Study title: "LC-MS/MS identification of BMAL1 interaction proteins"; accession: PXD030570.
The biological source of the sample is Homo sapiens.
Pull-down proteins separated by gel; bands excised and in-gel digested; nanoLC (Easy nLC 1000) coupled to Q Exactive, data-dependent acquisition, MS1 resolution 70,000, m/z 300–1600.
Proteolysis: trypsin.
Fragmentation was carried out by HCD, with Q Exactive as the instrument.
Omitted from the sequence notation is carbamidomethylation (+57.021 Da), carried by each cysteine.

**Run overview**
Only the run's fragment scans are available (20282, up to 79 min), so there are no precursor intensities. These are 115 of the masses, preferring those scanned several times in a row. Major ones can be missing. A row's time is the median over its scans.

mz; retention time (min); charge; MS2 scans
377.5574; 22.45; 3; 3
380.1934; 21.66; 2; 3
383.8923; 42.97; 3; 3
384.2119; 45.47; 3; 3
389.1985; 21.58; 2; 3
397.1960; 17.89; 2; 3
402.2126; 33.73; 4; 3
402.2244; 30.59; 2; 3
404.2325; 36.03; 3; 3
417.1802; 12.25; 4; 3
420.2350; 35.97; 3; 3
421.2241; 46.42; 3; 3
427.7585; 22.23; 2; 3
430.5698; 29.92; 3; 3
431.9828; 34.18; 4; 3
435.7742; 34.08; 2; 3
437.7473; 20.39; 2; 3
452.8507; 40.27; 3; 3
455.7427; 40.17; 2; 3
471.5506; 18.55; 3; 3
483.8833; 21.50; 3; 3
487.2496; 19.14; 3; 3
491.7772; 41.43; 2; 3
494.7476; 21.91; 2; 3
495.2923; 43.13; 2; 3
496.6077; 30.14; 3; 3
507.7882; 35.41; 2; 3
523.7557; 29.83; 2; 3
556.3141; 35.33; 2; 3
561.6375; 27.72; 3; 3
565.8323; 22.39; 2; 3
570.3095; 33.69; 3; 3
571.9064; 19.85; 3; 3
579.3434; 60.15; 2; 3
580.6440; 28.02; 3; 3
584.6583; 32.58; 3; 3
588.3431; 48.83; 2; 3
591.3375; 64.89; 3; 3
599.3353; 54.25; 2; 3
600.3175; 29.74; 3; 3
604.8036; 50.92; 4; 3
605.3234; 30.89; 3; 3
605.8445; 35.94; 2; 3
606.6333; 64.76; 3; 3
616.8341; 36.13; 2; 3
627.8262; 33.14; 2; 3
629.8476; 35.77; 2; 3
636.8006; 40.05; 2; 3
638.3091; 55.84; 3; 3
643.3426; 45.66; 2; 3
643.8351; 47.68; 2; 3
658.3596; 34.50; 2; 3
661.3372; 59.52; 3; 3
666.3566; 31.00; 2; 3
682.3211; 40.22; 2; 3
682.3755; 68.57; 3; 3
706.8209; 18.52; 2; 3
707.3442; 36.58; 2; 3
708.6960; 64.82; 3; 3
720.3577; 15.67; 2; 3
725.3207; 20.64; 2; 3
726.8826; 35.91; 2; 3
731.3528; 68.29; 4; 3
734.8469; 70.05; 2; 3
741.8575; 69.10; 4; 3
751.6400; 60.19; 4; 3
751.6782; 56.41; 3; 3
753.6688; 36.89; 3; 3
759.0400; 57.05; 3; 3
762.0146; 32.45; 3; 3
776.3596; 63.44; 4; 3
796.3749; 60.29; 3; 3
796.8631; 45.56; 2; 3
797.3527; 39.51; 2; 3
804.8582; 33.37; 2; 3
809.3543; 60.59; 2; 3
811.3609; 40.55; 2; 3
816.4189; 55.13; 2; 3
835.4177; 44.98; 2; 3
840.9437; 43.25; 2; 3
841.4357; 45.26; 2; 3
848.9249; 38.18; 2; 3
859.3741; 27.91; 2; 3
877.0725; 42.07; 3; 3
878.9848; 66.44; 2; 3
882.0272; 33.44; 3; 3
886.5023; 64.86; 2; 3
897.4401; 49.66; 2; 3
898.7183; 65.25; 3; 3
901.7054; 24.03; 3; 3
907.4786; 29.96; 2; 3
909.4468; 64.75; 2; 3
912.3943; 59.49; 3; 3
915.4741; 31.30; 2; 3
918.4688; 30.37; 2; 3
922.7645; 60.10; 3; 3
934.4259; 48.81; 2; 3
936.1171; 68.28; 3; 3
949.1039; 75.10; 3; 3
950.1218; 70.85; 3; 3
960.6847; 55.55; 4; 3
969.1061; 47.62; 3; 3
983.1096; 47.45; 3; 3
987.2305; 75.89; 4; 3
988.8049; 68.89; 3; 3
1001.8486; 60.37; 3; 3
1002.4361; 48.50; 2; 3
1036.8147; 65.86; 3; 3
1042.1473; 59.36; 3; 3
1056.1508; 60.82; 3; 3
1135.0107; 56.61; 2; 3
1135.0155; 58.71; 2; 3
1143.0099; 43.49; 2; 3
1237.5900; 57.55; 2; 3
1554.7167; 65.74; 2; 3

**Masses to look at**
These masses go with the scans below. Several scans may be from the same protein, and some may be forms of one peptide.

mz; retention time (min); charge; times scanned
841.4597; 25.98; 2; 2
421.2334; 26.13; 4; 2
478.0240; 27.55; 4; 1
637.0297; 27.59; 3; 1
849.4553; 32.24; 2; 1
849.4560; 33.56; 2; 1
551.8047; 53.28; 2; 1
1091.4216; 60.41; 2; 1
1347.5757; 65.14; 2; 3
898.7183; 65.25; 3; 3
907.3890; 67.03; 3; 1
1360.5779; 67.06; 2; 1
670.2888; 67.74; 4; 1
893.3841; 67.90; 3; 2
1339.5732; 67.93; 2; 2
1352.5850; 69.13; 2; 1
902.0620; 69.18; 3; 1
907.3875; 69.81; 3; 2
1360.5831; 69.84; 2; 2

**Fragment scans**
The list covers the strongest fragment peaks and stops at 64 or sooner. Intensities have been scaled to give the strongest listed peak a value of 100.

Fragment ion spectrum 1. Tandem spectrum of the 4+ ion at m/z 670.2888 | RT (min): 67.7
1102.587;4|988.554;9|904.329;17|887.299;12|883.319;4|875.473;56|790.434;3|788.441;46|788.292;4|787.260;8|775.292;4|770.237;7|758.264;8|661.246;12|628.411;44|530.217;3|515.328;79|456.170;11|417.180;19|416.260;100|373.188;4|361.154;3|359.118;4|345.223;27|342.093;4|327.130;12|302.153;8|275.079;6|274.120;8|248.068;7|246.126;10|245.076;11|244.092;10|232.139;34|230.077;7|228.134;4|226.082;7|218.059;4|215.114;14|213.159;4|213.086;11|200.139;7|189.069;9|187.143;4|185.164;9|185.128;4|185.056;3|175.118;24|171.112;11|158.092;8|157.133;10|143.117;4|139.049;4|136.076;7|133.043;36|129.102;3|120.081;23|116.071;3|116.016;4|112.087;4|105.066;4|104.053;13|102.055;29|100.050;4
Candidates:
#1 MGLDEDNEPDNEGCNLSCLVAIGR (0.90)
Fragment annotation: y(4) = 416.26 | y(5) = 515.33 | y(8) = 875.47 | y(7) = 788.44 | y(6) = 628.41 | imm. C(cam) = 133.04 | y(2) = 232.14 | imm. E = 102.06 | y(3) = 345.22 | y(1) = 175.12 | b(4) = 417.18 | b(8) = 904.33 | y(2)-NH3 = 215.11 | imm. M = 104.05 | int. PDN = 327.13 | b(8)-NH3 = 887.30 | b(6) = 661.25 | int. DNEP = 456.17 | int. PD = 213.09 | int. DE = 245.08 | int. GL = 171.11 | int. CL-CO = 246.13 | int. AI-CO = 157.13 | int. NE = 244.09 | int. LV-CO = 185.16 | b(2) = 189.07 | y(9) = 988.55 | int. CL = 274.12 | b(3) = 302.15 | y(1)-NH3 = 158.09 | b(7)-NH3 = 758.26 | int. NE-H2O = 226.08 | int. NL-CO = 200.14 | int. SC = 248.07 | int. DN = 230.08 | int. CN = 275.08 | int. NL = 228.13 | int. LV = 213.16 | b(7) = 775.29 | int. AI = 185.13 | int. EDN = 359.12 | int. GL-CO = 143.12 | int. GC = 218.06 | int. CLV = 373.19 | imm. R-NH3 = 112.09 | int. LSC = 361.15

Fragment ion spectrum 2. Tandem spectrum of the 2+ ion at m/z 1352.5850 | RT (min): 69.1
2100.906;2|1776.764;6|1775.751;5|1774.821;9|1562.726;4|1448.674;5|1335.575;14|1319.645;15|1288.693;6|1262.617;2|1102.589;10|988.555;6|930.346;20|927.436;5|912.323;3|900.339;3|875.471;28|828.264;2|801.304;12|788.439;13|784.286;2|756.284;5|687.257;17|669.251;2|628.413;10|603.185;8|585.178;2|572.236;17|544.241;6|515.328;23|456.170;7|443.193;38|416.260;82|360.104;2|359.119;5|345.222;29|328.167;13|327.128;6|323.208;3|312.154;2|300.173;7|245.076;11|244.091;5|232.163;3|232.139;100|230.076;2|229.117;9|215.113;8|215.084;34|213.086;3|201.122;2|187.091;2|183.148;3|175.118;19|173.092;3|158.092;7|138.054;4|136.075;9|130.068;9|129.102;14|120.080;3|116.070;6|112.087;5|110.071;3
Against scan 1, the neutral mass is about 26.03 Da heavier. Recurring here: that scan's y(2), y(3), y(4), y(5), y(6), y(7), y(8) and y(9). Moved by the same mass: scan 1's b(7) to 801.30, b(8) to 930.35.
Candidates:
#1 (+26.02)-MGLDEDNEPDNEGCNLSCLVAIGR (0.90)
Fragment annotation: y(2) = 232.14 | y(4) = 416.26 | b(4) = 443.19 | b(2) = 215.08 | y(3) = 345.22 | y(8) = 875.47 | y(5) = 515.33 | b(8) = 930.35 | y(1) = 175.12 | b(6) = 687.26 | b(5) = 572.24 | y(12) = 1319.65 | b(3) = 328.17 | y(7) = 788.44 | b(7) = 801.30 | int. DE = 245.08 | y(6) = 628.41 | y(10) = 1102.59 | a(1) = 130.07 | y(16) = 1774.82 | int. LD = 229.12 | y(2)-NH3 = 215.11 | int. DNEP = 456.17 | a(3) = 300.17 | y(1)-NH3 = 158.09 | int. PDN = 327.13 | a(5) = 544.24 | y(9) = 988.56 | int. NE = 244.09 | int. EDN = 359.12 | imm. R-NH3 = 112.09 | y(13) = 1448.67 | y(14) = 1562.73 | b(8)-H2O = 912.32 | int. PD = 213.09 | int. LS = 201.12 | a(2) = 187.09 | y(11) = 1262.62 | b(7)-NH3 = 784.29 | int. DN = 230.08 | b(6)-H2O = 669.25 | int. DED = 360.10

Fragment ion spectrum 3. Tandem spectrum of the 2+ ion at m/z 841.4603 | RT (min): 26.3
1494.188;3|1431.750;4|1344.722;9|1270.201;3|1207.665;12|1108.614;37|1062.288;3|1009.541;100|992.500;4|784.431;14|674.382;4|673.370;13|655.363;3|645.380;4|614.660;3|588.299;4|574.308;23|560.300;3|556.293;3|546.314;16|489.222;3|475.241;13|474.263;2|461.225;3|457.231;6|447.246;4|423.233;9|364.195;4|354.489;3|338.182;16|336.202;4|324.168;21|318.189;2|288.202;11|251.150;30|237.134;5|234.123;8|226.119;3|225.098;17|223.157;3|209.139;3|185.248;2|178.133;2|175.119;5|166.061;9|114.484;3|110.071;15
Candidates:
#1 LHSHVVPQPVNGEIR (0.99)
Fragment annotation: y(9) = 1009.54 | y(10) = 1108.61 | b(2) = 251.15 | b(5) = 574.31 | int. SHV = 324.17 | int. HS = 225.10 | a(5) = 546.31 | b(3) = 338.18 | imm. H = 110.07 | y(7) = 784.43 | b(4) = 475.24 | b(6) = 673.37 | y(11) = 1207.67 | y(2) = 288.20 | y(12) = 1344.72 | int. SHVV = 423.23 | b(4)-H2O = 457.23 | y(1) = 175.12 | int. HV = 237.13 | int. HVV = 336.20 | y(13) = 1431.75 | a(6) = 645.38 | a(4) = 447.25 | y(5) = 588.30 | y(9)-NH3 = 992.50 | int. PQ = 226.12 | int. HSHV = 461.23 | b(5)-H2O = 556.29 | a(2) = 223.16 | b(6)-H2O = 655.36 | int. HV-CO = 209.14 | y(4) = 474.26

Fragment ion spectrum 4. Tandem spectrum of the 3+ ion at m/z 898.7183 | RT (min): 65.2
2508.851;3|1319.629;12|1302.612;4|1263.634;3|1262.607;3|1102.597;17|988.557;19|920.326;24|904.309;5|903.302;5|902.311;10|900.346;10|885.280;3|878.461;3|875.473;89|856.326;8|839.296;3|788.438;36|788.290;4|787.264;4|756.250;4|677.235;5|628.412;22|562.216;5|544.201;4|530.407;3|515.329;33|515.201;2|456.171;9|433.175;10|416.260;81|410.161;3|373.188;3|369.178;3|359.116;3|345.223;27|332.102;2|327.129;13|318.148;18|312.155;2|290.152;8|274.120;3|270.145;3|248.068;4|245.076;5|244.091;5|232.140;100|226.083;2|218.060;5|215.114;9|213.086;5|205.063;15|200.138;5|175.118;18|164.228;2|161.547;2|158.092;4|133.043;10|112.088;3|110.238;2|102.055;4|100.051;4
Against scan 1, the neutral mass is about 16.01 Da heavier. Recurring here: scan 1's y(2), y(3), y(4), y(5), y(6), y(7), y(8) and y(9). Moved by the same mass: scan 1's b(8) to 920.33.
Candidates:
#1 M(+15.99)GLDEDNEPDNEGCNLSCLVAIGR (0.99)
Fragment annotation: y(2) = 232.14 | y(8) = 875.47 | y(4) = 416.26 | y(7) = 788.44 | y(5) = 515.33 | y(3) = 345.22 | b(8) = 920.33 | y(6) = 628.41 | y(9) = 988.56 | b(3) = 318.15 | y(1) = 175.12 | y(10) = 1102.60 | b(2) = 205.06 | int. PDN = 327.13 | imm. C(cam) = 133.04 | b(4) = 433.18 | b(8)-H2O = 902.31 | int. DNEP = 456.17 | y(2)-NH3 = 215.11 | a(3) = 290.15 | b(8)-CH4SO = 856.33 | b(8)-NH3 M+1 = 904.31 | b(8)-NH3 = 903.30 | int. DE = 245.08 | int. GC = 218.06 | b(5) = 562.22 | int. NE = 244.09 | int. PD = 213.09 | int. SC = 248.07 | y(1)-NH3 = 158.09 | imm. E = 102.06 | b(5)-H2O = 544.20 | b(4)-CH4SO = 369.18 | int. CLV = 373.19 | imm. R-NH3 = 112.09 | int. EDN = 359.12 | int. CL = 274.12 | int. GCN = 332.10 | int. NE-H2O = 226.08

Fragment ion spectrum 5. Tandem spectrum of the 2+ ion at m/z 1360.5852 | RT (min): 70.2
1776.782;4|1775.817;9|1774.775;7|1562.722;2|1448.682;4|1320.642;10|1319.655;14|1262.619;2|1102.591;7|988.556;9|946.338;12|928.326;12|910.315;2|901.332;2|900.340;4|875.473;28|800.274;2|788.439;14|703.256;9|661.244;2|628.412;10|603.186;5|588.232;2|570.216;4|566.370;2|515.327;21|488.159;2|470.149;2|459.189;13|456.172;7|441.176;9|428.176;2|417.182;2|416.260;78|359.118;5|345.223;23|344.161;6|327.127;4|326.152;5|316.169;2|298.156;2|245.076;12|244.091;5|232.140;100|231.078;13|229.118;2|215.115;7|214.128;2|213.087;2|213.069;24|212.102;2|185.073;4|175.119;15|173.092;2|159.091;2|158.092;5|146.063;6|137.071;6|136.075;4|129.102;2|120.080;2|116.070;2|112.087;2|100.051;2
Against scan 2, the neutral mass is about 16.00 Da heavier. The peaks in common include that scan's y(7), y(8), y(9), y(10), y(11), y(12), y(13) and y(14). Moved by the same mass: that scan's b(2) to 231.08, b(3) to 344.16, b(4) to 459.19, b(5) to 588.23, b(6) to 703.26.
Candidates:
#1 (+26.02)-M(+15.99)GLDEDNEPDNEGCNLSCLVAIGR (0.60)
Fragment annotation: y(2) = 232.14 | y(4) = 416.26 | y(8) = 875.47 | b(2)-H2O = 213.07 | y(3) = 345.22 | y(5) = 515.33 | y(1) = 175.12 | y(7) = 788.44 | y(12) = 1319.66 | b(2) = 231.08 | b(4) = 459.19 | b(8)-H2O = 928.33 | b(8) = 946.34 | int. DE = 245.08 | y(6) = 628.41 | y(9) = 988.56 | b(4)-H2O = 441.18 | b(6) = 703.26 | y(2)-NH3 = 215.12 | int. DNEP = 456.17 | y(10) = 1102.59 | a(1) = 146.06 | b(3) = 344.16 | int. EDN = 359.12 | y(1)-NH3 = 158.09 | int. NE = 244.09 | b(3)-H2O = 326.15 | y(13) = 1448.68 | b(5)-H2O = 570.22 | int. PDN = 327.13 | b(5) = 588.23 | y(14) = 1562.72 | int. EDNE = 488.16 | y(2)-H2O = 214.13 | a(3) = 316.17 | y(11) = 1262.62 | imm. R-NH3 = 112.09 | int. LD = 229.12 | b(7)-NH3 = 800.27 | int. PD = 213.09

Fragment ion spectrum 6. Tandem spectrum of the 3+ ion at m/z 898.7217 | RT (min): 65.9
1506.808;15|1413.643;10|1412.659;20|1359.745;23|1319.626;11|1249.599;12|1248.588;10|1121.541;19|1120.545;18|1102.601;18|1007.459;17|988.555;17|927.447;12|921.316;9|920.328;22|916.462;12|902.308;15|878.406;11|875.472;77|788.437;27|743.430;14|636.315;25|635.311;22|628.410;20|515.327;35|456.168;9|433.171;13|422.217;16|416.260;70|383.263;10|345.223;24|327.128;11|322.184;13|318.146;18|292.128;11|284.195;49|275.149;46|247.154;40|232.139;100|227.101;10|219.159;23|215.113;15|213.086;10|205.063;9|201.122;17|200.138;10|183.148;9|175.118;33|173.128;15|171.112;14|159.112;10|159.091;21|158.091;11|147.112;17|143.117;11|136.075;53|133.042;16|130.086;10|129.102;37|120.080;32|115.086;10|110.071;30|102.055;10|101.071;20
The same precursor as scan 4. Recurring here: that scan's y(3), y(4), y(5), y(6), y(7), y(8), y(9) and y(10).
Candidates:
#1 M(+15.99)GLDEDNEPDNEGCNLSCLVAIGR (0.99)
Fragment annotation: y(2) = 232.14 | y(8) = 875.47 | y(4) = 416.26 | int. LVA = 284.20 | y(5) = 515.33 | y(1) = 175.12 | y(7) = 788.44 | y(3) = 345.22 | b(8) = 920.33 | y(6) = 628.41 | y(10) = 1102.60 | b(3) = 318.15 | y(9) = 988.56 | imm. C(cam) = 133.04 | b(8)-H2O = 902.31 | y(2)-NH3 = 215.11 | b(4) = 433.17 | y(1)-NH3 = 158.09 | int. PDN = 327.13 | imm. E = 102.06 | int. DNEP = 456.17 | b(2) = 205.06

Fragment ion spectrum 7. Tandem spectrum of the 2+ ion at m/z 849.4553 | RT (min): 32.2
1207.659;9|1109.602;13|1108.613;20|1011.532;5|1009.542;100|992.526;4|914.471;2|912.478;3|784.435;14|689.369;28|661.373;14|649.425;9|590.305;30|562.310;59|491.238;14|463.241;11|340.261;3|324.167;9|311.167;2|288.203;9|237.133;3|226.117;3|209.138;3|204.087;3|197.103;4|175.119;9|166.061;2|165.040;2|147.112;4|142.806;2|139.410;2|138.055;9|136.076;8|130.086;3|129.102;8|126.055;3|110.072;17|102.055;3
Candidates:
#1 LH(+15.99)SHVVPQPVNGEIR (0.35)
#2 LHSH(+15.99)VVPQPVNGEIR (0.35)
Positional isomers that this scan does not fully resolve.
Fragment annotation, taking the likeliest candidate: y(9) = 1009.54 | a(5) = 562.31 | b(5) = 590.31 | b(6) = 689.37 | y(10) = 1108.61 | imm. H = 110.07 | a(6) = 661.37 | b(4) = 491.24 | y(7) = 784.44 | a(4) = 463.24 | y(1) = 175.12 | y(11) = 1207.66 | y(2) = 288.20 | int. SHV = 324.17 | b(9) = 1011.53 | y(9)-NH3 = 992.53 | int. HV = 237.13 | int. PQ = 226.12 | imm. E = 102.06 | y(8) = 912.48 | int. HV-CO = 209.14 | b(8) = 914.47

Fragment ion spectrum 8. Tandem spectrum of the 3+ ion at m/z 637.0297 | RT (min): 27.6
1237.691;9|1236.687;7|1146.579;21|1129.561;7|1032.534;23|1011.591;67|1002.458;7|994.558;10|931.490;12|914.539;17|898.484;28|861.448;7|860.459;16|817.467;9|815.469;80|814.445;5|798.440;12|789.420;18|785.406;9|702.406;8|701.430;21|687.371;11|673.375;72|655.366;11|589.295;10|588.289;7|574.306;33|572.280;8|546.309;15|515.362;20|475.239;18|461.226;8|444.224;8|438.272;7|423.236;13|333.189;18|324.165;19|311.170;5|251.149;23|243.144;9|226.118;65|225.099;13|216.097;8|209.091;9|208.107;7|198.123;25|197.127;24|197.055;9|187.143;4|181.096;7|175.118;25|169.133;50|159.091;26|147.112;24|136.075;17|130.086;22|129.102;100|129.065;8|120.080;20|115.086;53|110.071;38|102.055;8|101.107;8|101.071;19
Relative to scan 3, this peptide measures about 227.16 Da heavier. Shared peaks include scan 3's b(2), b(4), b(5) and b(6). Shifted by that mass: that scan's y(2) to 515.36 (y(4) here), y(4) to 701.43 (y(6) here), y(5) to 815.47 (y(7) here), y(7) to 1011.59 (y(9) here).
Candidates:
#1 LHSHVVPQPVNGEIRVK (0.99)
Fragment annotation: y(1)-H2O = 129.10 | y(7) = 815.47 | b(6) = 673.38 | y(9) = 1011.59 | imm. H = 110.07 | b(5) = 574.31 | b(8) = 898.48 | y(1) = 147.11 | b(2) = 251.15 | y(1)-NH3 = 130.09 | y(6) = 701.43 | y(4) = 515.36 | int. SHV = 324.17 | imm. Q = 101.07 | b(4) = 475.24 | y(8) = 914.54 | a(5) = 546.31 | int. SHVV = 423.24 | y(7)-NH3 = 798.44 | b(6)-H2O = 655.37 | y(9)-NH3 = 994.56 | imm. E = 102.06 | imm. K = 101.11 | int. HSHV = 461.23 | int. PVN = 311.17
Further peaks fit a co-eluting peptide: KNTAASLQQWK (2+), giving b(2) = 243.14 | y(2) = 333.19 | y(6) = 789.42 | y(7) = 860.46 | y(8) = 931.49 | y(10) = 1146.58

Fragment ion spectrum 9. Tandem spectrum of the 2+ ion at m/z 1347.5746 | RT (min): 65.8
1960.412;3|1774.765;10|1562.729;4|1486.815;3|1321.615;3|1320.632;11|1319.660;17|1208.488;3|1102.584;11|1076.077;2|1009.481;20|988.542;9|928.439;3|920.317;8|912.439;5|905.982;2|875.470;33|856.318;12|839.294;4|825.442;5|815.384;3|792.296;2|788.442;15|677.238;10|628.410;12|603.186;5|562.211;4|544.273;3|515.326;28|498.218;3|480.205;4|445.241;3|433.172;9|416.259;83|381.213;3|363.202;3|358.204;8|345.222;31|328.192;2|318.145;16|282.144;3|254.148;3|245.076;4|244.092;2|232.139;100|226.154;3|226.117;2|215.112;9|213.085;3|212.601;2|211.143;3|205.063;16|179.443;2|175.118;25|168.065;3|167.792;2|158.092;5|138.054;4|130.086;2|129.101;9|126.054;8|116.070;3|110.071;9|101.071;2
The same neutral mass as scan 4, in a different charge state. Recurring here: scan 4's y(3), y(4), y(5), y(6), y(7), y(8), y(9) and y(10).
Candidates:
#1 M(+15.99)GLDEDNEPDNEGCNLSCLVAIGR (0.99)
Fragment annotation: y(2) = 232.14 | y(4) = 416.26 | y(8) = 875.47 | y(3) = 345.22 | y(5) = 515.33 | y(1) = 175.12 | y(12) = 1319.66 | b(3) = 318.15 | b(2) = 205.06 | y(7) = 788.44 | y(6) = 628.41 | y(10) = 1102.58 | b(6) = 677.24 | y(9) = 988.54 | y(2)-NH3 = 215.11 | b(4) = 433.17 | b(8) = 920.32 | y(1)-NH3 = 158.09 | b(5) = 562.21 | y(14) = 1562.73 | int. DE = 245.08 | b(5)-CH4SO = 498.22 | b(3)-CH4SO = 254.15 | int. PD = 213.09 | int. NE = 244.09 | y(3)-NH3 = 328.19

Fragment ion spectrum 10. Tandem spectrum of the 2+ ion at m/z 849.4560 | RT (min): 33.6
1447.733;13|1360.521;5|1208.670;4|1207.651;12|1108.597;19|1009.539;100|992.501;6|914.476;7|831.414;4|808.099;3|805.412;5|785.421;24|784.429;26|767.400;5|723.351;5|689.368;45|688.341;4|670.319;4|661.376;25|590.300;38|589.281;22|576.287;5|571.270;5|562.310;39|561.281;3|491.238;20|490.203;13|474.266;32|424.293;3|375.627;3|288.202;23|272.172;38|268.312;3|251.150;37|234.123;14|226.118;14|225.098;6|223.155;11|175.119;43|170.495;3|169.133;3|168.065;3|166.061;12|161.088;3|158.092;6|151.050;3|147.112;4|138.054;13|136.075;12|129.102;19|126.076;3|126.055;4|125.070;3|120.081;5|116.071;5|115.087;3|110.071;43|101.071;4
Against scan 3, this peptide measures about 15.99 Da heavier. The peaks in common include that scan's b(2), y(1), y(2), y(4), y(7), y(9) and y(10). Moved by the same mass: that scan's b(4) to 491.24, b(5) to 590.30, b(6) to 689.37.
Candidates:
#1 LHSH(+15.99)VVPQPVNGEIR (0.75)
Fragment annotation: y(9) = 1009.54 | b(6) = 689.37 | y(1) = 175.12 | imm. H = 110.07 | a(5) = 562.31 | b(5) = 590.30 | b(2) = 251.15 | y(4) = 474.27 | y(7) = 784.43 | a(6) = 661.38 | y(2) = 288.20 | b(4) = 491.24 | y(10) = 1108.60 | int. PQ = 226.12 | a(2) = 223.16 | b(8) = 914.48 | y(9)-NH3 = 992.50 | int. HS = 225.10 | y(1)-NH3 = 158.09 | y(7)-NH3 = 767.40 | imm. Q = 101.07

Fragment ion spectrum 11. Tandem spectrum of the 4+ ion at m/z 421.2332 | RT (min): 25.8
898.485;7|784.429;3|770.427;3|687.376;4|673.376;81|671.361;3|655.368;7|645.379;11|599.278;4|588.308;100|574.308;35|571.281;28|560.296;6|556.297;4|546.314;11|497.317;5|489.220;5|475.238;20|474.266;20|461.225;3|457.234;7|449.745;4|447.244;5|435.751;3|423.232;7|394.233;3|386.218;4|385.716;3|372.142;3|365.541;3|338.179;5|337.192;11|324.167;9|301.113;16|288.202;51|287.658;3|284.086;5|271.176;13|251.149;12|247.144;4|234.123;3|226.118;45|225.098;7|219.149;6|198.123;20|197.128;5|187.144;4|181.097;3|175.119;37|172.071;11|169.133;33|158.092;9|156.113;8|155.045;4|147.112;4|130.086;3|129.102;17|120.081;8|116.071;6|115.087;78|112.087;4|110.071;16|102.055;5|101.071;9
The same neutral mass as scan 3, at another charge. The peaks in common include scan 3's b(4), b(5), b(6), y(1), y(2), y(4), y(5) and y(7).
Candidates:
#1 LHSHVVPQPVNGEIR (0.99)
Fragment annotation: y(5) = 588.31 | b(6) = 673.38 | y(2) = 288.20 | int. PQ = 226.12 | y(1) = 175.12 | b(5) = 574.31 | int. VP-CO = 169.13 | y(5)-NH3 = 571.28 | y(4) = 474.27 | int. PQ-CO = 198.12 | b(4) = 475.24 | int. NGE = 301.11 | imm. H = 110.07 | y(2)-NH3 = 271.18 | b(2) = 251.15 | int. NG = 172.07 | a(6) = 645.38 | b(6)++ = 337.19 | a(5) = 546.31 | y(1)-NH3 = 158.09 | imm. Q = 101.07 | int. SHV = 324.17 | b(4)-H2O = 457.23 | b(6)-H2O = 655.37 | int. HS = 225.10 | b(8) = 898.49 | int. SHVV = 423.23 | int. VP = 197.13 | a(4) = 447.24 | b(3) = 338.18 | imm. E = 102.06 | b(8)++ = 449.75 | b(5)-H2O = 556.30 | imm. R-NH3 = 112.09 | y(6) = 687.38 | y(7) = 784.43 | b(5)++ = 287.66 | b(7)++ = 385.72 | int. HSHV = 461.23 | b(10)+++ = 365.54 | b(7) = 770.43

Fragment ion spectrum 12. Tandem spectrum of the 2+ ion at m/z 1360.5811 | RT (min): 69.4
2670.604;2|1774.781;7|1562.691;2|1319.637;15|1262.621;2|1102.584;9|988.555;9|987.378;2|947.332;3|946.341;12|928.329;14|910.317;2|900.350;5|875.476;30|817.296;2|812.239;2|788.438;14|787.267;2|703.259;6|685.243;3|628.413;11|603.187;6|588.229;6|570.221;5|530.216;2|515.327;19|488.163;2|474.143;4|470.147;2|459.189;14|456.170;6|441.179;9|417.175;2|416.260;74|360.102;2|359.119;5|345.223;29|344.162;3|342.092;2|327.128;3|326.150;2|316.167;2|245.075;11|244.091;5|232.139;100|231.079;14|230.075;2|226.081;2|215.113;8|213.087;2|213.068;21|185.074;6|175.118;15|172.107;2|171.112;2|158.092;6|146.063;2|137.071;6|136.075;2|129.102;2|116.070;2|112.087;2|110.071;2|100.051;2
Compared with scan 1, this peptide measures about 42.02 Da heavier. The peaks in common include scan 1's y(2), y(3), y(4), y(5), y(6), y(7), y(8) and y(9). Moved by the same mass: scan 1's b(6) to 703.26, b(7) to 817.30, b(8) to 946.34.
Candidates:
#1 (+42.01)-MGLDEDNEPDNEGCNLSCLVAIGR (0.65)
Fragment annotation: y(2) = 232.14 | y(4) = 416.26 | y(8) = 875.48 | y(3) = 345.22 | b(2)-H2O = 213.07 | y(5) = 515.33 | y(12) = 1319.64 | y(1) = 175.12 | b(2) = 231.08 | b(4) = 459.19 | b(8)-H2O = 928.33 | y(7) = 788.44 | b(8) = 946.34 | y(6) = 628.41 | int. DE = 245.08 | b(4)-H2O = 441.18 | y(9) = 988.56 | y(2)-NH3 = 215.11 | b(6) = 703.26 | y(1)-NH3 = 158.09 | b(5) = 588.23 | int. DNEP = 456.17 | int. NE = 244.09 | b(5)-H2O = 570.22 | int. EDN = 359.12 | int. DEDN = 474.14 | b(3) = 344.16 | int. PDN = 327.13 | b(6)-H2O = 685.24 | int. PD = 213.09 | a(3) = 316.17 | int. GL = 171.11 | y(11) = 1262.62 | a(1) = 146.06 | b(3)-H2O = 326.15 | int. DED-H2O = 342.09 | int. DED = 360.10 | imm. R-NH3 = 112.09 | b(7) = 817.30 | int. EDNE = 488.16 | int. DN = 230.08 | int. NE-H2O = 226.08

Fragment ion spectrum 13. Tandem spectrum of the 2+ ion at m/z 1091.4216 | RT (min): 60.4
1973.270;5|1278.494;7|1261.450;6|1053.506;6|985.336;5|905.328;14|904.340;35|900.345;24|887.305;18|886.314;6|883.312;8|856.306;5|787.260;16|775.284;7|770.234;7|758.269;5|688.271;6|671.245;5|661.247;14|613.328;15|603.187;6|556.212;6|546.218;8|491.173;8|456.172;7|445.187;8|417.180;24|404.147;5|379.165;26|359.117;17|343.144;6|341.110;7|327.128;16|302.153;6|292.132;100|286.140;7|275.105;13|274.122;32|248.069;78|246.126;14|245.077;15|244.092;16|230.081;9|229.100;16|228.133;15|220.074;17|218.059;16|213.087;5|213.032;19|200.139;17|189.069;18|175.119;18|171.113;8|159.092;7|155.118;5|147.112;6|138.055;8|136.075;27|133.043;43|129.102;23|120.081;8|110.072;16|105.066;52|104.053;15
Compared with scan 1, the neutral mass is about 496.30 Da lighter. The peaks in common include scan 1's b(2), b(3), b(4), b(6), b(7) and b(8).
Candidates:
#1 MGLDEDNEPDNEGCNLSCL (0.99)
Fragment annotation: y(2) = 292.13 | imm. C(cam) = 133.04 | b(8) = 904.34 | y(2)-H2O = 274.12 | y(3) = 379.17 | b(4) = 417.18 | b(2) = 189.07 | b(8)-NH3 = 887.31 | int. EDN = 359.12 | int. PDN = 327.13 | imm. M = 104.05 | b(6) = 661.25 | int. GCNL = 445.19 | b(5) = 546.22 | int. DNEP = 456.17 | int. GLD = 286.14 | y(11) = 1278.49 | int. EDN-H2O = 341.11 | b(7) = 775.28 | b(8)-H2O = 886.31 | b(3) = 302.15 | b(7)-NH3 = 758.27

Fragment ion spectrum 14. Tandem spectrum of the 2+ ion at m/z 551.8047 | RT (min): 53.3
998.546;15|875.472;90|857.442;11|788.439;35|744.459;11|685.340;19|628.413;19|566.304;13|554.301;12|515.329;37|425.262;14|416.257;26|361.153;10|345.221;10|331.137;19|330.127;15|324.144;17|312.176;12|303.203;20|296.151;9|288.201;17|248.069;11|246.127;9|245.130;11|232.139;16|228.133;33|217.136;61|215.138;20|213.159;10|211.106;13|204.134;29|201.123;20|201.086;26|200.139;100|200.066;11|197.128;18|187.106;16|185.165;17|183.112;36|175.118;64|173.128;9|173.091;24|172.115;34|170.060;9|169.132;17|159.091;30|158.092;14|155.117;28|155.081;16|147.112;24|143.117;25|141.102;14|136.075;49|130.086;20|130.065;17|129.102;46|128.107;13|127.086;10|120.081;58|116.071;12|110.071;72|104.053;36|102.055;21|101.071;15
Compared with scan 1, this peptide measures about 1575.53 Da lighter. The peaks in common include scan 1's y(1), y(2), y(3), y(4), y(5), y(6), y(7) and y(8).
Candidates:
#1 NLSCLVAIGR (0.99)
Fragment annotation: a(2) = 200.14 | y(8) = 875.47 | y(1) = 175.12 | y(5) = 515.33 | y(7) = 788.44 | b(2) = 228.13 | y(4) = 416.26 | y(6) = 628.41 | y(2) = 232.14 | y(1)-NH3 = 158.09 | b(2)-NH3 = 211.11 | int. LSC = 361.15 | y(3) = 345.22

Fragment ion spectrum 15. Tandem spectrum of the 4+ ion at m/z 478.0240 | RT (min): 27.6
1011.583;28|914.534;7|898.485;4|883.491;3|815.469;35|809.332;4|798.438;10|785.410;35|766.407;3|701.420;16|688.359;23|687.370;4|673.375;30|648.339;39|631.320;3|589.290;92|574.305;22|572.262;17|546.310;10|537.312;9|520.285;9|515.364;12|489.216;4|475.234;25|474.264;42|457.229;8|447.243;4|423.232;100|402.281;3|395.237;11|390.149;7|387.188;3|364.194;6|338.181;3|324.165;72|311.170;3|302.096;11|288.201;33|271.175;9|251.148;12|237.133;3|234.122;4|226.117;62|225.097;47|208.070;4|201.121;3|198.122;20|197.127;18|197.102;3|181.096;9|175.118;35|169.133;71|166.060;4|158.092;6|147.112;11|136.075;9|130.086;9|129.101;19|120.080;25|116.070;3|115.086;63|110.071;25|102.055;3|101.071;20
Same neutral mass as scan 8, in a different charge state and at about the same time. Recurring here: that scan's b(6), b(8), y(1), y(4), y(6), y(7), y(8) and y(9).
Candidates:
#1 LHSHVVPQPVNGEIRVK (0.99)
Fragment annotation: int. SHVV = 423.23 | int. SHV = 324.17 | y(7) = 815.47 | b(6) = 673.38 | y(9) = 1011.58 | b(4) = 475.23 | imm. H = 110.07 | b(5) = 574.31 | imm. Q = 101.07 | y(1)-H2O = 129.10 | y(6) = 701.42 | y(4) = 515.36 | b(2) = 251.15 | y(1) = 147.11 | a(5) = 546.31 | y(7)-NH3 = 798.44 | y(1)-NH3 = 130.09 | b(4)-H2O = 457.23 | y(8) = 914.53 | a(4) = 447.24 | b(8) = 898.49 | b(3) = 338.18 | y(3) = 402.28 | imm. E = 102.06 | int. PVN = 311.17

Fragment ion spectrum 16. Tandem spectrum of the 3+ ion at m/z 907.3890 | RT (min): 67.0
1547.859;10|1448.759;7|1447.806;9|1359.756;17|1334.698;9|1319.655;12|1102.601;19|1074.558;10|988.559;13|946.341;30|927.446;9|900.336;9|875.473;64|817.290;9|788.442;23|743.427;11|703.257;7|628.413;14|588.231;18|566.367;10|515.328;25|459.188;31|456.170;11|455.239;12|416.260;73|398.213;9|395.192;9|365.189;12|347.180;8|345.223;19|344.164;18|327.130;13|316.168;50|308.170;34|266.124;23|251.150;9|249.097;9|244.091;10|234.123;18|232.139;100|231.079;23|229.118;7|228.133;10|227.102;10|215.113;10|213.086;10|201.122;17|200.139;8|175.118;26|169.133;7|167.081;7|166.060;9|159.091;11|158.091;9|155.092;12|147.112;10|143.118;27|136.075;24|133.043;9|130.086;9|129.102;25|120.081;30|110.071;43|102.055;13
Compared with scan 1, this peptide measures about 42.02 Da heavier. The peaks in common include scan 1's y(2), y(3), y(4), y(5), y(6), y(7), y(8) and y(9). Shifted by that mass: that scan's b(3) to 344.16, b(4) to 459.19, b(6) to 703.26, b(8) to 946.34.
Candidates:
#1 (+42.01)-MGLDEDNEPDNEGCNLSCLVAIGR (0.90)
Fragment annotation: y(2) = 232.14 | y(4) = 416.26 | y(8) = 875.47 | a(3) = 316.17 | b(4) = 459.19 | b(8) = 946.34 | y(1) = 175.12 | y(5) = 515.33 | y(7) = 788.44 | b(2) = 231.08 | y(10) = 1102.60 | y(3) = 345.22 | b(3) = 344.16 | b(5) = 588.23 | int. LS = 201.12 | y(6) = 628.41 | int. PDN = 327.13 | y(9) = 988.56 | imm. E = 102.06 | y(12) = 1319.66 | int. DNEP = 456.17 | int. NE = 244.09 | int. PD = 213.09 | int. NL = 228.13 | y(2)-NH3 = 215.11 | int. EP = 227.10 | imm. C(cam) = 133.04 | y(1)-NH3 = 158.09 | int. NL-CO = 200.14 | b(6) = 703.26 | int. LD = 229.12

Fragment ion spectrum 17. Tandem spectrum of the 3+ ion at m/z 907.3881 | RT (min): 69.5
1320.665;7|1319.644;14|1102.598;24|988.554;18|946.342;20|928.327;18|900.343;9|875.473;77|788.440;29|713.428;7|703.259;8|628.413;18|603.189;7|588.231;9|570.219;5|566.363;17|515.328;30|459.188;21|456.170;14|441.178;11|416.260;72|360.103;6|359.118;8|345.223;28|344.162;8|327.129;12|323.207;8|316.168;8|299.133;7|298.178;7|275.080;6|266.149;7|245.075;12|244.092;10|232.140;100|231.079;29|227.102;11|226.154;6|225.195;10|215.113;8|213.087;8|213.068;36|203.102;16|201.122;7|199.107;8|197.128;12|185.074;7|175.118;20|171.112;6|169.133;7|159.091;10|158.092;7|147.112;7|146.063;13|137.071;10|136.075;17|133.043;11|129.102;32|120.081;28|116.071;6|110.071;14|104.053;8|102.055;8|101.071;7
The same precursor as scan 16, but 2 min later. Shared peaks include that scan's y(4), y(5), y(6), y(7), y(8), y(9), y(10) and y(12).
Candidates:
#1 (+42.01)-MGLDEDNEPDNEGCNLSCLVAIGR (0.80)
Fragment annotation: y(2) = 232.14 | y(8) = 875.47 | y(4) = 416.26 | b(2)-H2O = 213.07 | y(5) = 515.33 | y(7) = 788.44 | b(2) = 231.08 | y(3) = 345.22 | y(10) = 1102.60 | b(4) = 459.19 | b(8) = 946.34 | y(1) = 175.12 | y(6) = 628.41 | y(9) = 988.55 | b(8)-H2O = 928.33 | int. DNEP = 456.17 | y(12) = 1319.64 | a(1) = 146.06 | int. PDN = 327.13 | int. DE = 245.08 | b(4)-H2O = 441.18 | int. EP = 227.10 | imm. C(cam) = 133.04 | int. NE = 244.09 | b(5) = 588.23 | a(3) = 316.17 | int. EP-CO = 199.11 | b(6) = 703.26 | y(2)-NH3 = 215.11 | b(3) = 344.16 | int. EDN = 359.12 | imm. M = 104.05 | imm. E = 102.06 | int. PD = 213.09 | y(1)-NH3 = 158.09 | int. LS = 201.12 | int. CN = 275.08 | int. GL = 171.11 | int. DED = 360.10 | b(5)-H2O = 570.22

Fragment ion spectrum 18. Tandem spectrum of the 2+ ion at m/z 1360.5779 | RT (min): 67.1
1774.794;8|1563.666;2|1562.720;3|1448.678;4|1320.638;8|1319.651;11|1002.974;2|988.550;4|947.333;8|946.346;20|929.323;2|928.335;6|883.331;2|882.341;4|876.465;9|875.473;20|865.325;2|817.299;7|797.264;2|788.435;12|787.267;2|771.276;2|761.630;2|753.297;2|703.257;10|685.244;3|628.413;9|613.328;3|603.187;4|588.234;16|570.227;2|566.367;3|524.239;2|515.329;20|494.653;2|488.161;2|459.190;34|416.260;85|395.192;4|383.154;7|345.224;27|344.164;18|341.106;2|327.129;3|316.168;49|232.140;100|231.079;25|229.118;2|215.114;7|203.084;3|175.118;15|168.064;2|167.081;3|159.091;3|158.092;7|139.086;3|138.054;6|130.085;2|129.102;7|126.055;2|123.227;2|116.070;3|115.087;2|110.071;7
The same neutral mass as scan 16, at another charge and at about the same time. Recurring here: that scan's y(3), y(4), y(5), y(6), y(7), y(8), y(9) and y(12).
Candidates:
#1 (+42.01)-MGLDEDNEPDNEGCNLSCLVAIGR (0.85)
Fragment annotation: y(2) = 232.14 | y(4) = 416.26 | a(3) = 316.17 | b(4) = 459.19 | y(3) = 345.22 | b(2) = 231.08 | y(8) = 875.47 | y(5) = 515.33 | b(8) = 946.35 | b(3) = 344.16 | b(5) = 588.23 | y(1) = 175.12 | y(7) = 788.44 | y(12) = 1319.65 | b(6) = 703.26 | y(6) = 628.41 | y(16) = 1774.79 | y(2)-NH3 = 215.11 | y(1)-NH3 = 158.09 | b(7) = 817.30 | b(8)-H2O = 928.34 | y(9) = 988.55 | y(13) = 1448.68 | a(2) = 203.08 | b(6)-H2O = 685.24 | int. PDN = 327.13 | y(14) = 1562.72 | b(8)-NH3 = 929.32 | int. EDNE = 488.16 | int. LD = 229.12 | b(5)-H2O = 570.23

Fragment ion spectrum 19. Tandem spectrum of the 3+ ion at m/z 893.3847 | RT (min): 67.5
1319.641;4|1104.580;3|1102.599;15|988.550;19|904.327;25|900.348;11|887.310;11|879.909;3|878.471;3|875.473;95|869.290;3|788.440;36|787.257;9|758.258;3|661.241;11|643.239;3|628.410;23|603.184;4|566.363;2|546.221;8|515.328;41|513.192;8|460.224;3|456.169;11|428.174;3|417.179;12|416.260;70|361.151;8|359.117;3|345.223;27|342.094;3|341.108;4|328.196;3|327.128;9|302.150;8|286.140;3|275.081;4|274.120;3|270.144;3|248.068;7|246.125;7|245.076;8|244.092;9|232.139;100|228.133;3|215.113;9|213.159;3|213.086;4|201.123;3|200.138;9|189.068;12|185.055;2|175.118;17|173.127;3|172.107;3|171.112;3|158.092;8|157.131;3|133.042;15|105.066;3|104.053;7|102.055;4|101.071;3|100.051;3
The same neutral mass as scan 1, in a different charge state and at about the same time. Recurring here: scan 1's y(2), y(3), y(4), y(5), y(6), y(7), y(8) and y(9).
Candidates:
#1 MGLDEDNEPDNEGCNLSCLVAIGR (0.99)
Fragment annotation: y(2) = 232.14 | y(8) = 875.47 | y(4) = 416.26 | y(5) = 515.33 | y(7) = 788.44 | y(3) = 345.22 | b(8) = 904.33 | y(6) = 628.41 | y(9) = 988.55 | y(1) = 175.12 | imm. C(cam) = 133.04 | y(10) = 1102.60 | b(4) = 417.18 | b(2) = 189.07 | b(6) = 661.24 | b(8)-NH3 = 887.31 | int. DNEP = 456.17 | int. PDN = 327.13 | y(2)-NH3 = 215.11 | int. NE = 244.09 | int. NL-CO = 200.14 | b(3) = 302.15 | int. DE = 245.08 | int. LSC = 361.15 | y(1)-NH3 = 158.09 | b(5) = 546.22 | int. PDNEG = 513.19 | imm. M = 104.05 | int. CL-CO = 246.13 | int. SC = 248.07 | int. EDN-H2O = 341.11 | int. CN = 275.08 | y(12) = 1319.64 | imm. E = 102.06 | int. PD = 213.09 | int. EDN = 359.12 | b(6)-H2O = 643.24 | int. LS = 201.12 | int. GLD = 286.14 | int. GL = 171.11 | b(7)-NH3 = 758.26 | int. LS-CO = 173.13 | int. CL = 274.12 | int. LV = 213.16 | int. NL = 228.13 | y(3)-NH3 = 328.20

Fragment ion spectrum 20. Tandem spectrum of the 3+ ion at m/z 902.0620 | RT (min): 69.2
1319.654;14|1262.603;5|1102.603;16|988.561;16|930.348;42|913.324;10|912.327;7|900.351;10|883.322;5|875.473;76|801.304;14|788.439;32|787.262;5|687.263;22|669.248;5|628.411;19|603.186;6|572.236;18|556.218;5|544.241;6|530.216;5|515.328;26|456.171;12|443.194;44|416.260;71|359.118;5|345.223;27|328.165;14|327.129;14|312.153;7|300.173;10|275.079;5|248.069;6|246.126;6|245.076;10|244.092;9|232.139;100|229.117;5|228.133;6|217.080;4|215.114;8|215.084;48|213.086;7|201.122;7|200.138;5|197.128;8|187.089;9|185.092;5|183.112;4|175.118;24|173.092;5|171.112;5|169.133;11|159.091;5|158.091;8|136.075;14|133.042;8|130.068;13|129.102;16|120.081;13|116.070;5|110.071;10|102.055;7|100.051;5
The same neutral mass as scan 2, at another charge and at about the same time. Recurring here: that scan's y(4), y(5), y(6), y(7), y(8), y(9), y(10) and y(12).
Candidates:
#1 (+26.02)-MGLDEDNEPDNEGCNLSCLVAIGR (0.90)
Fragment annotation: y(2) = 232.14 | y(8) = 875.47 | y(4) = 416.26 | b(2) = 215.08 | b(4) = 443.19 | b(8) = 930.35 | y(7) = 788.44 | y(3) = 345.22 | y(5) = 515.33 | y(1) = 175.12 | b(6) = 687.26 | y(6) = 628.41 | b(5) = 572.24 | y(9) = 988.56 | y(10) = 1102.60 | y(12) = 1319.65 | b(7) = 801.30 | int. PDN = 327.13 | b(3) = 328.17 | a(1) = 130.07 | int. DNEP = 456.17 | int. DE = 245.08 | a(3) = 300.17 | b(8)-NH3 = 913.32 | a(2) = 187.09 | int. NE = 244.09 | y(2)-NH3 = 215.11 | imm. C(cam) = 133.04 | y(1)-NH3 = 158.09 | int. PD = 213.09 | int. LS = 201.12 | imm. E = 102.06 | int. SC = 248.07 | int. NL = 228.13 | a(5) = 544.24 | int. EDN = 359.12 | int. NL-CO = 200.14 | b(6)-H2O = 669.25 | int. PD-CO = 185.09 | int. LD = 229.12 | int. GL = 171.11 | int. CN = 275.08 | int. LS-H2O = 183.11 | int. DE-CO = 217.08

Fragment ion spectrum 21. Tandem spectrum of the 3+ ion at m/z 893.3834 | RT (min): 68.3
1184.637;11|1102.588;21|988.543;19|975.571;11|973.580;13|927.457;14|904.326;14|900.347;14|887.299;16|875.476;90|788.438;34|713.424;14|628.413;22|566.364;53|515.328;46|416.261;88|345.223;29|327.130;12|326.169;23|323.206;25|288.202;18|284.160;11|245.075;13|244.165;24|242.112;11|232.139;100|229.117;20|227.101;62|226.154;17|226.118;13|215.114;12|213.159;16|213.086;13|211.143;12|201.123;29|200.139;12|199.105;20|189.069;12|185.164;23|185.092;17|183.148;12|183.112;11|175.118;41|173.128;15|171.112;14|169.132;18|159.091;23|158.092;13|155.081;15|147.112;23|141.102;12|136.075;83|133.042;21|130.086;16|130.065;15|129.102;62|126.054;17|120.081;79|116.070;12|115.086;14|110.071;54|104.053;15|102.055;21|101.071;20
The same neutral mass as scan 1, in a different charge state. The peaks in common include that scan's y(2), y(3), y(4), y(5), y(6), y(7), y(8) and y(9).
Candidates:
#1 MGLDEDNEPDNEGCNLSCLVAIGR (0.99)
Fragment annotation: y(2) = 232.14 | y(8) = 875.48 | y(4) = 416.26 | y(5) = 515.33 | y(1) = 175.12 | y(7) = 788.44 | y(3) = 345.22 | y(6) = 628.41 | imm. E = 102.06 | y(10) = 1102.59 | imm. C(cam) = 133.04 | y(9) = 988.54 | b(8)-NH3 = 887.30 | imm. M = 104.05 | b(8) = 904.33 | y(1)-NH3 = 158.09 | int. PDN = 327.13 | b(2) = 189.07 | y(2)-NH3 = 215.11

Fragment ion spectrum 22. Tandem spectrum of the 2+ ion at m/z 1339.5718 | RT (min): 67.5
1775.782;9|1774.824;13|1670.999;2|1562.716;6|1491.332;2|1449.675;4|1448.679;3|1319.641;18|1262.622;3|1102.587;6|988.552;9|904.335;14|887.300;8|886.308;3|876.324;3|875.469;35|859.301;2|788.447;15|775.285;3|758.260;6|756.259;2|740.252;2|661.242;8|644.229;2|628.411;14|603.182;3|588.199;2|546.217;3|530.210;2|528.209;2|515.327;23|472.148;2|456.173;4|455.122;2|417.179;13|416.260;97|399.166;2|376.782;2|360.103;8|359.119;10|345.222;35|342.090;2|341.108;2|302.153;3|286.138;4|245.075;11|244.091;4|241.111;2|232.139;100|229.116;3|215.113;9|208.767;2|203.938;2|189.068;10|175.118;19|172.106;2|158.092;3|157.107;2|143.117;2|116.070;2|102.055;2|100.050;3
Same neutral mass as scan 21, at another charge. Shared peaks include that scan's y(3), y(4), y(5), y(6), y(7), y(8), y(9) and y(10).
Candidates:
#1 MGLDEDNEPDNEGCNLSCLVAIGR (0.99)
Fragment annotation: y(2) = 232.14 | y(4) = 416.26 | y(8) = 875.47 | y(3) = 345.22 | y(5) = 515.33 | y(1) = 175.12 | y(12) = 1319.64 | y(7) = 788.45 | b(8) = 904.34 | y(6) = 628.41 | y(16) = 1774.82 | b(4) = 417.18 | int. DE = 245.08 | b(2) = 189.07 | int. EDN = 359.12 | y(2)-NH3 = 215.11 | y(9) = 988.55 | b(6) = 661.24 | b(8)-NH3 = 887.30 | int. DED = 360.10 | y(14) = 1562.72 | b(7)-NH3 = 758.26 | y(10) = 1102.59 | int. NE = 244.09 | int. GLD = 286.14 | int. DNEP = 456.17 | y(13) M+1 = 1449.68 | b(8)-H2O = 886.31 | b(3) = 302.15 | y(11) = 1262.62 | b(7) = 775.29 | b(5) = 546.22 | int. LD = 229.12 | y(13) = 1448.68 | y(1)-NH3 = 158.09 | int. EDN-H2O = 341.11 | b(4)-H2O = 399.17 | b(5)-H2O = 528.21 | int. DED-H2O = 342.09 | imm. E = 102.06 | y(1)-H2O = 157.11

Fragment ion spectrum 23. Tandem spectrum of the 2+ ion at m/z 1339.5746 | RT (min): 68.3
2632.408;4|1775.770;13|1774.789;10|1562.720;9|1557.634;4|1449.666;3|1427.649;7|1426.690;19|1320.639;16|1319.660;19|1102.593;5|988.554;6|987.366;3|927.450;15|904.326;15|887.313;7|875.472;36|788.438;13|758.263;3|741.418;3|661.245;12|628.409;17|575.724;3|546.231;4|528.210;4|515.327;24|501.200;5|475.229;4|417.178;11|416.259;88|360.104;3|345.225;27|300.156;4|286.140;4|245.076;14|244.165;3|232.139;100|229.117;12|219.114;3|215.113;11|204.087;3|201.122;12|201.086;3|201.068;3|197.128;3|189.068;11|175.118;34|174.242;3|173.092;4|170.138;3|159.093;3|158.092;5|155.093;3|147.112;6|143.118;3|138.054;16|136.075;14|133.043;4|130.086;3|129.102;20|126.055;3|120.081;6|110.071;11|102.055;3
The same neutral mass as scan 19, at another charge. Recurring here: scan 19's y(4), y(5), y(6), y(7), y(8), y(9), y(10) and y(12).
Candidates:
#1 MGLDEDNEPDNEGCNLSCLVAIGR (0.99)
Fragment annotation: y(2) = 232.14 | y(4) = 416.26 | y(8) = 875.47 | y(1) = 175.12 | y(3) = 345.23 | y(5) = 515.33 | y(12) = 1319.66 | y(6) = 628.41 | b(8) = 904.33 | int. DE = 245.08 | y(7) = 788.44 | int. LS = 201.12 | int. LD = 229.12 | b(6) = 661.25 | y(2)-NH3 = 215.11 | b(4) = 417.18 | b(2) = 189.07 | y(16) = 1774.79 | y(14) = 1562.72 | b(8)-NH3 = 887.31 | y(9) = 988.55 | y(1)-NH3 = 158.09 | y(10) = 1102.59 | int. GLD = 286.14 | b(5)-H2O = 528.21 | imm. C(cam) = 133.04 | imm. E = 102.06 | b(7)-NH3 = 758.26 | int. DED = 360.10

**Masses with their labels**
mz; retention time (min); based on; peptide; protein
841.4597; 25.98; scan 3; LHSHVVPQPVNGEIR; BMAL1
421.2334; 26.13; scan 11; LHSHVVPQPVNGEIR; BMAL1
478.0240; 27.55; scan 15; LHSHVVPQPVNGEIRVK; BMAL1
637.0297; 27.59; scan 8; LHSHVVPQPVNGEIRVK; BMAL1
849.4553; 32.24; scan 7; LH(+15.99)SHVVPQPVNGEIR (only a guess); BMAL1, if the peptide is right
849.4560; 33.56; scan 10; LHSH(+15.99)VVPQPVNGEIR (uncertain); BMAL1, if the peptide is right
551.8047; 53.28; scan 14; NLSCLVAIGR; BMAL1
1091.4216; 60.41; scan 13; MGLDEDNEPDNEGCNLSCL; BMAL1
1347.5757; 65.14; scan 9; M(+15.99)GLDEDNEPDNEGCNLSCLVAIGR; BMAL1
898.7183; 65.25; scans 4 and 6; M(+15.99)GLDEDNEPDNEGCNLSCLVAIGR; BMAL1
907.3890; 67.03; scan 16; (+42.01)-MGLDEDNEPDNEGCNLSCLVAIGR; BMAL1
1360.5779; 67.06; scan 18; (+42.01)-MGLDEDNEPDNEGCNLSCLVAIGR; BMAL1
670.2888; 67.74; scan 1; MGLDEDNEPDNEGCNLSCLVAIGR; BMAL1
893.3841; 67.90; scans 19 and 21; MGLDEDNEPDNEGCNLSCLVAIGR; BMAL1
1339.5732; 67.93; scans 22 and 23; MGLDEDNEPDNEGCNLSCLVAIGR; BMAL1
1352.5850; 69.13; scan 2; (+26.02)-MGLDEDNEPDNEGCNLSCLVAIGR; BMAL1
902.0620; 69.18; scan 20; (+26.02)-MGLDEDNEPDNEGCNLSCLVAIGR; BMAL1
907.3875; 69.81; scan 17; (+42.01)-MGLDEDNEPDNEGCNLSCLVAIGR (uncertain); BMAL1, if the peptide is right
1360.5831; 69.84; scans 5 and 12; (+42.01)-MGLDEDNEPDNEGCNLSCLVAIGR (uncertain); BMAL1, if the peptide is right

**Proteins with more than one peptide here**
- Scans 1, 2, 3, 4, 6, 8, 9, 11, 13, 14, 15, 16, 18, 19, 20, 21, 22 and 23: 5 peptides of Basic helix-loop-helix ARNT-like protein 1 (BMAL1, O00327). These scans cover residues 296-336 of its 626 residues. Scans 5, 7, 10, 12 and 17 may belong here too.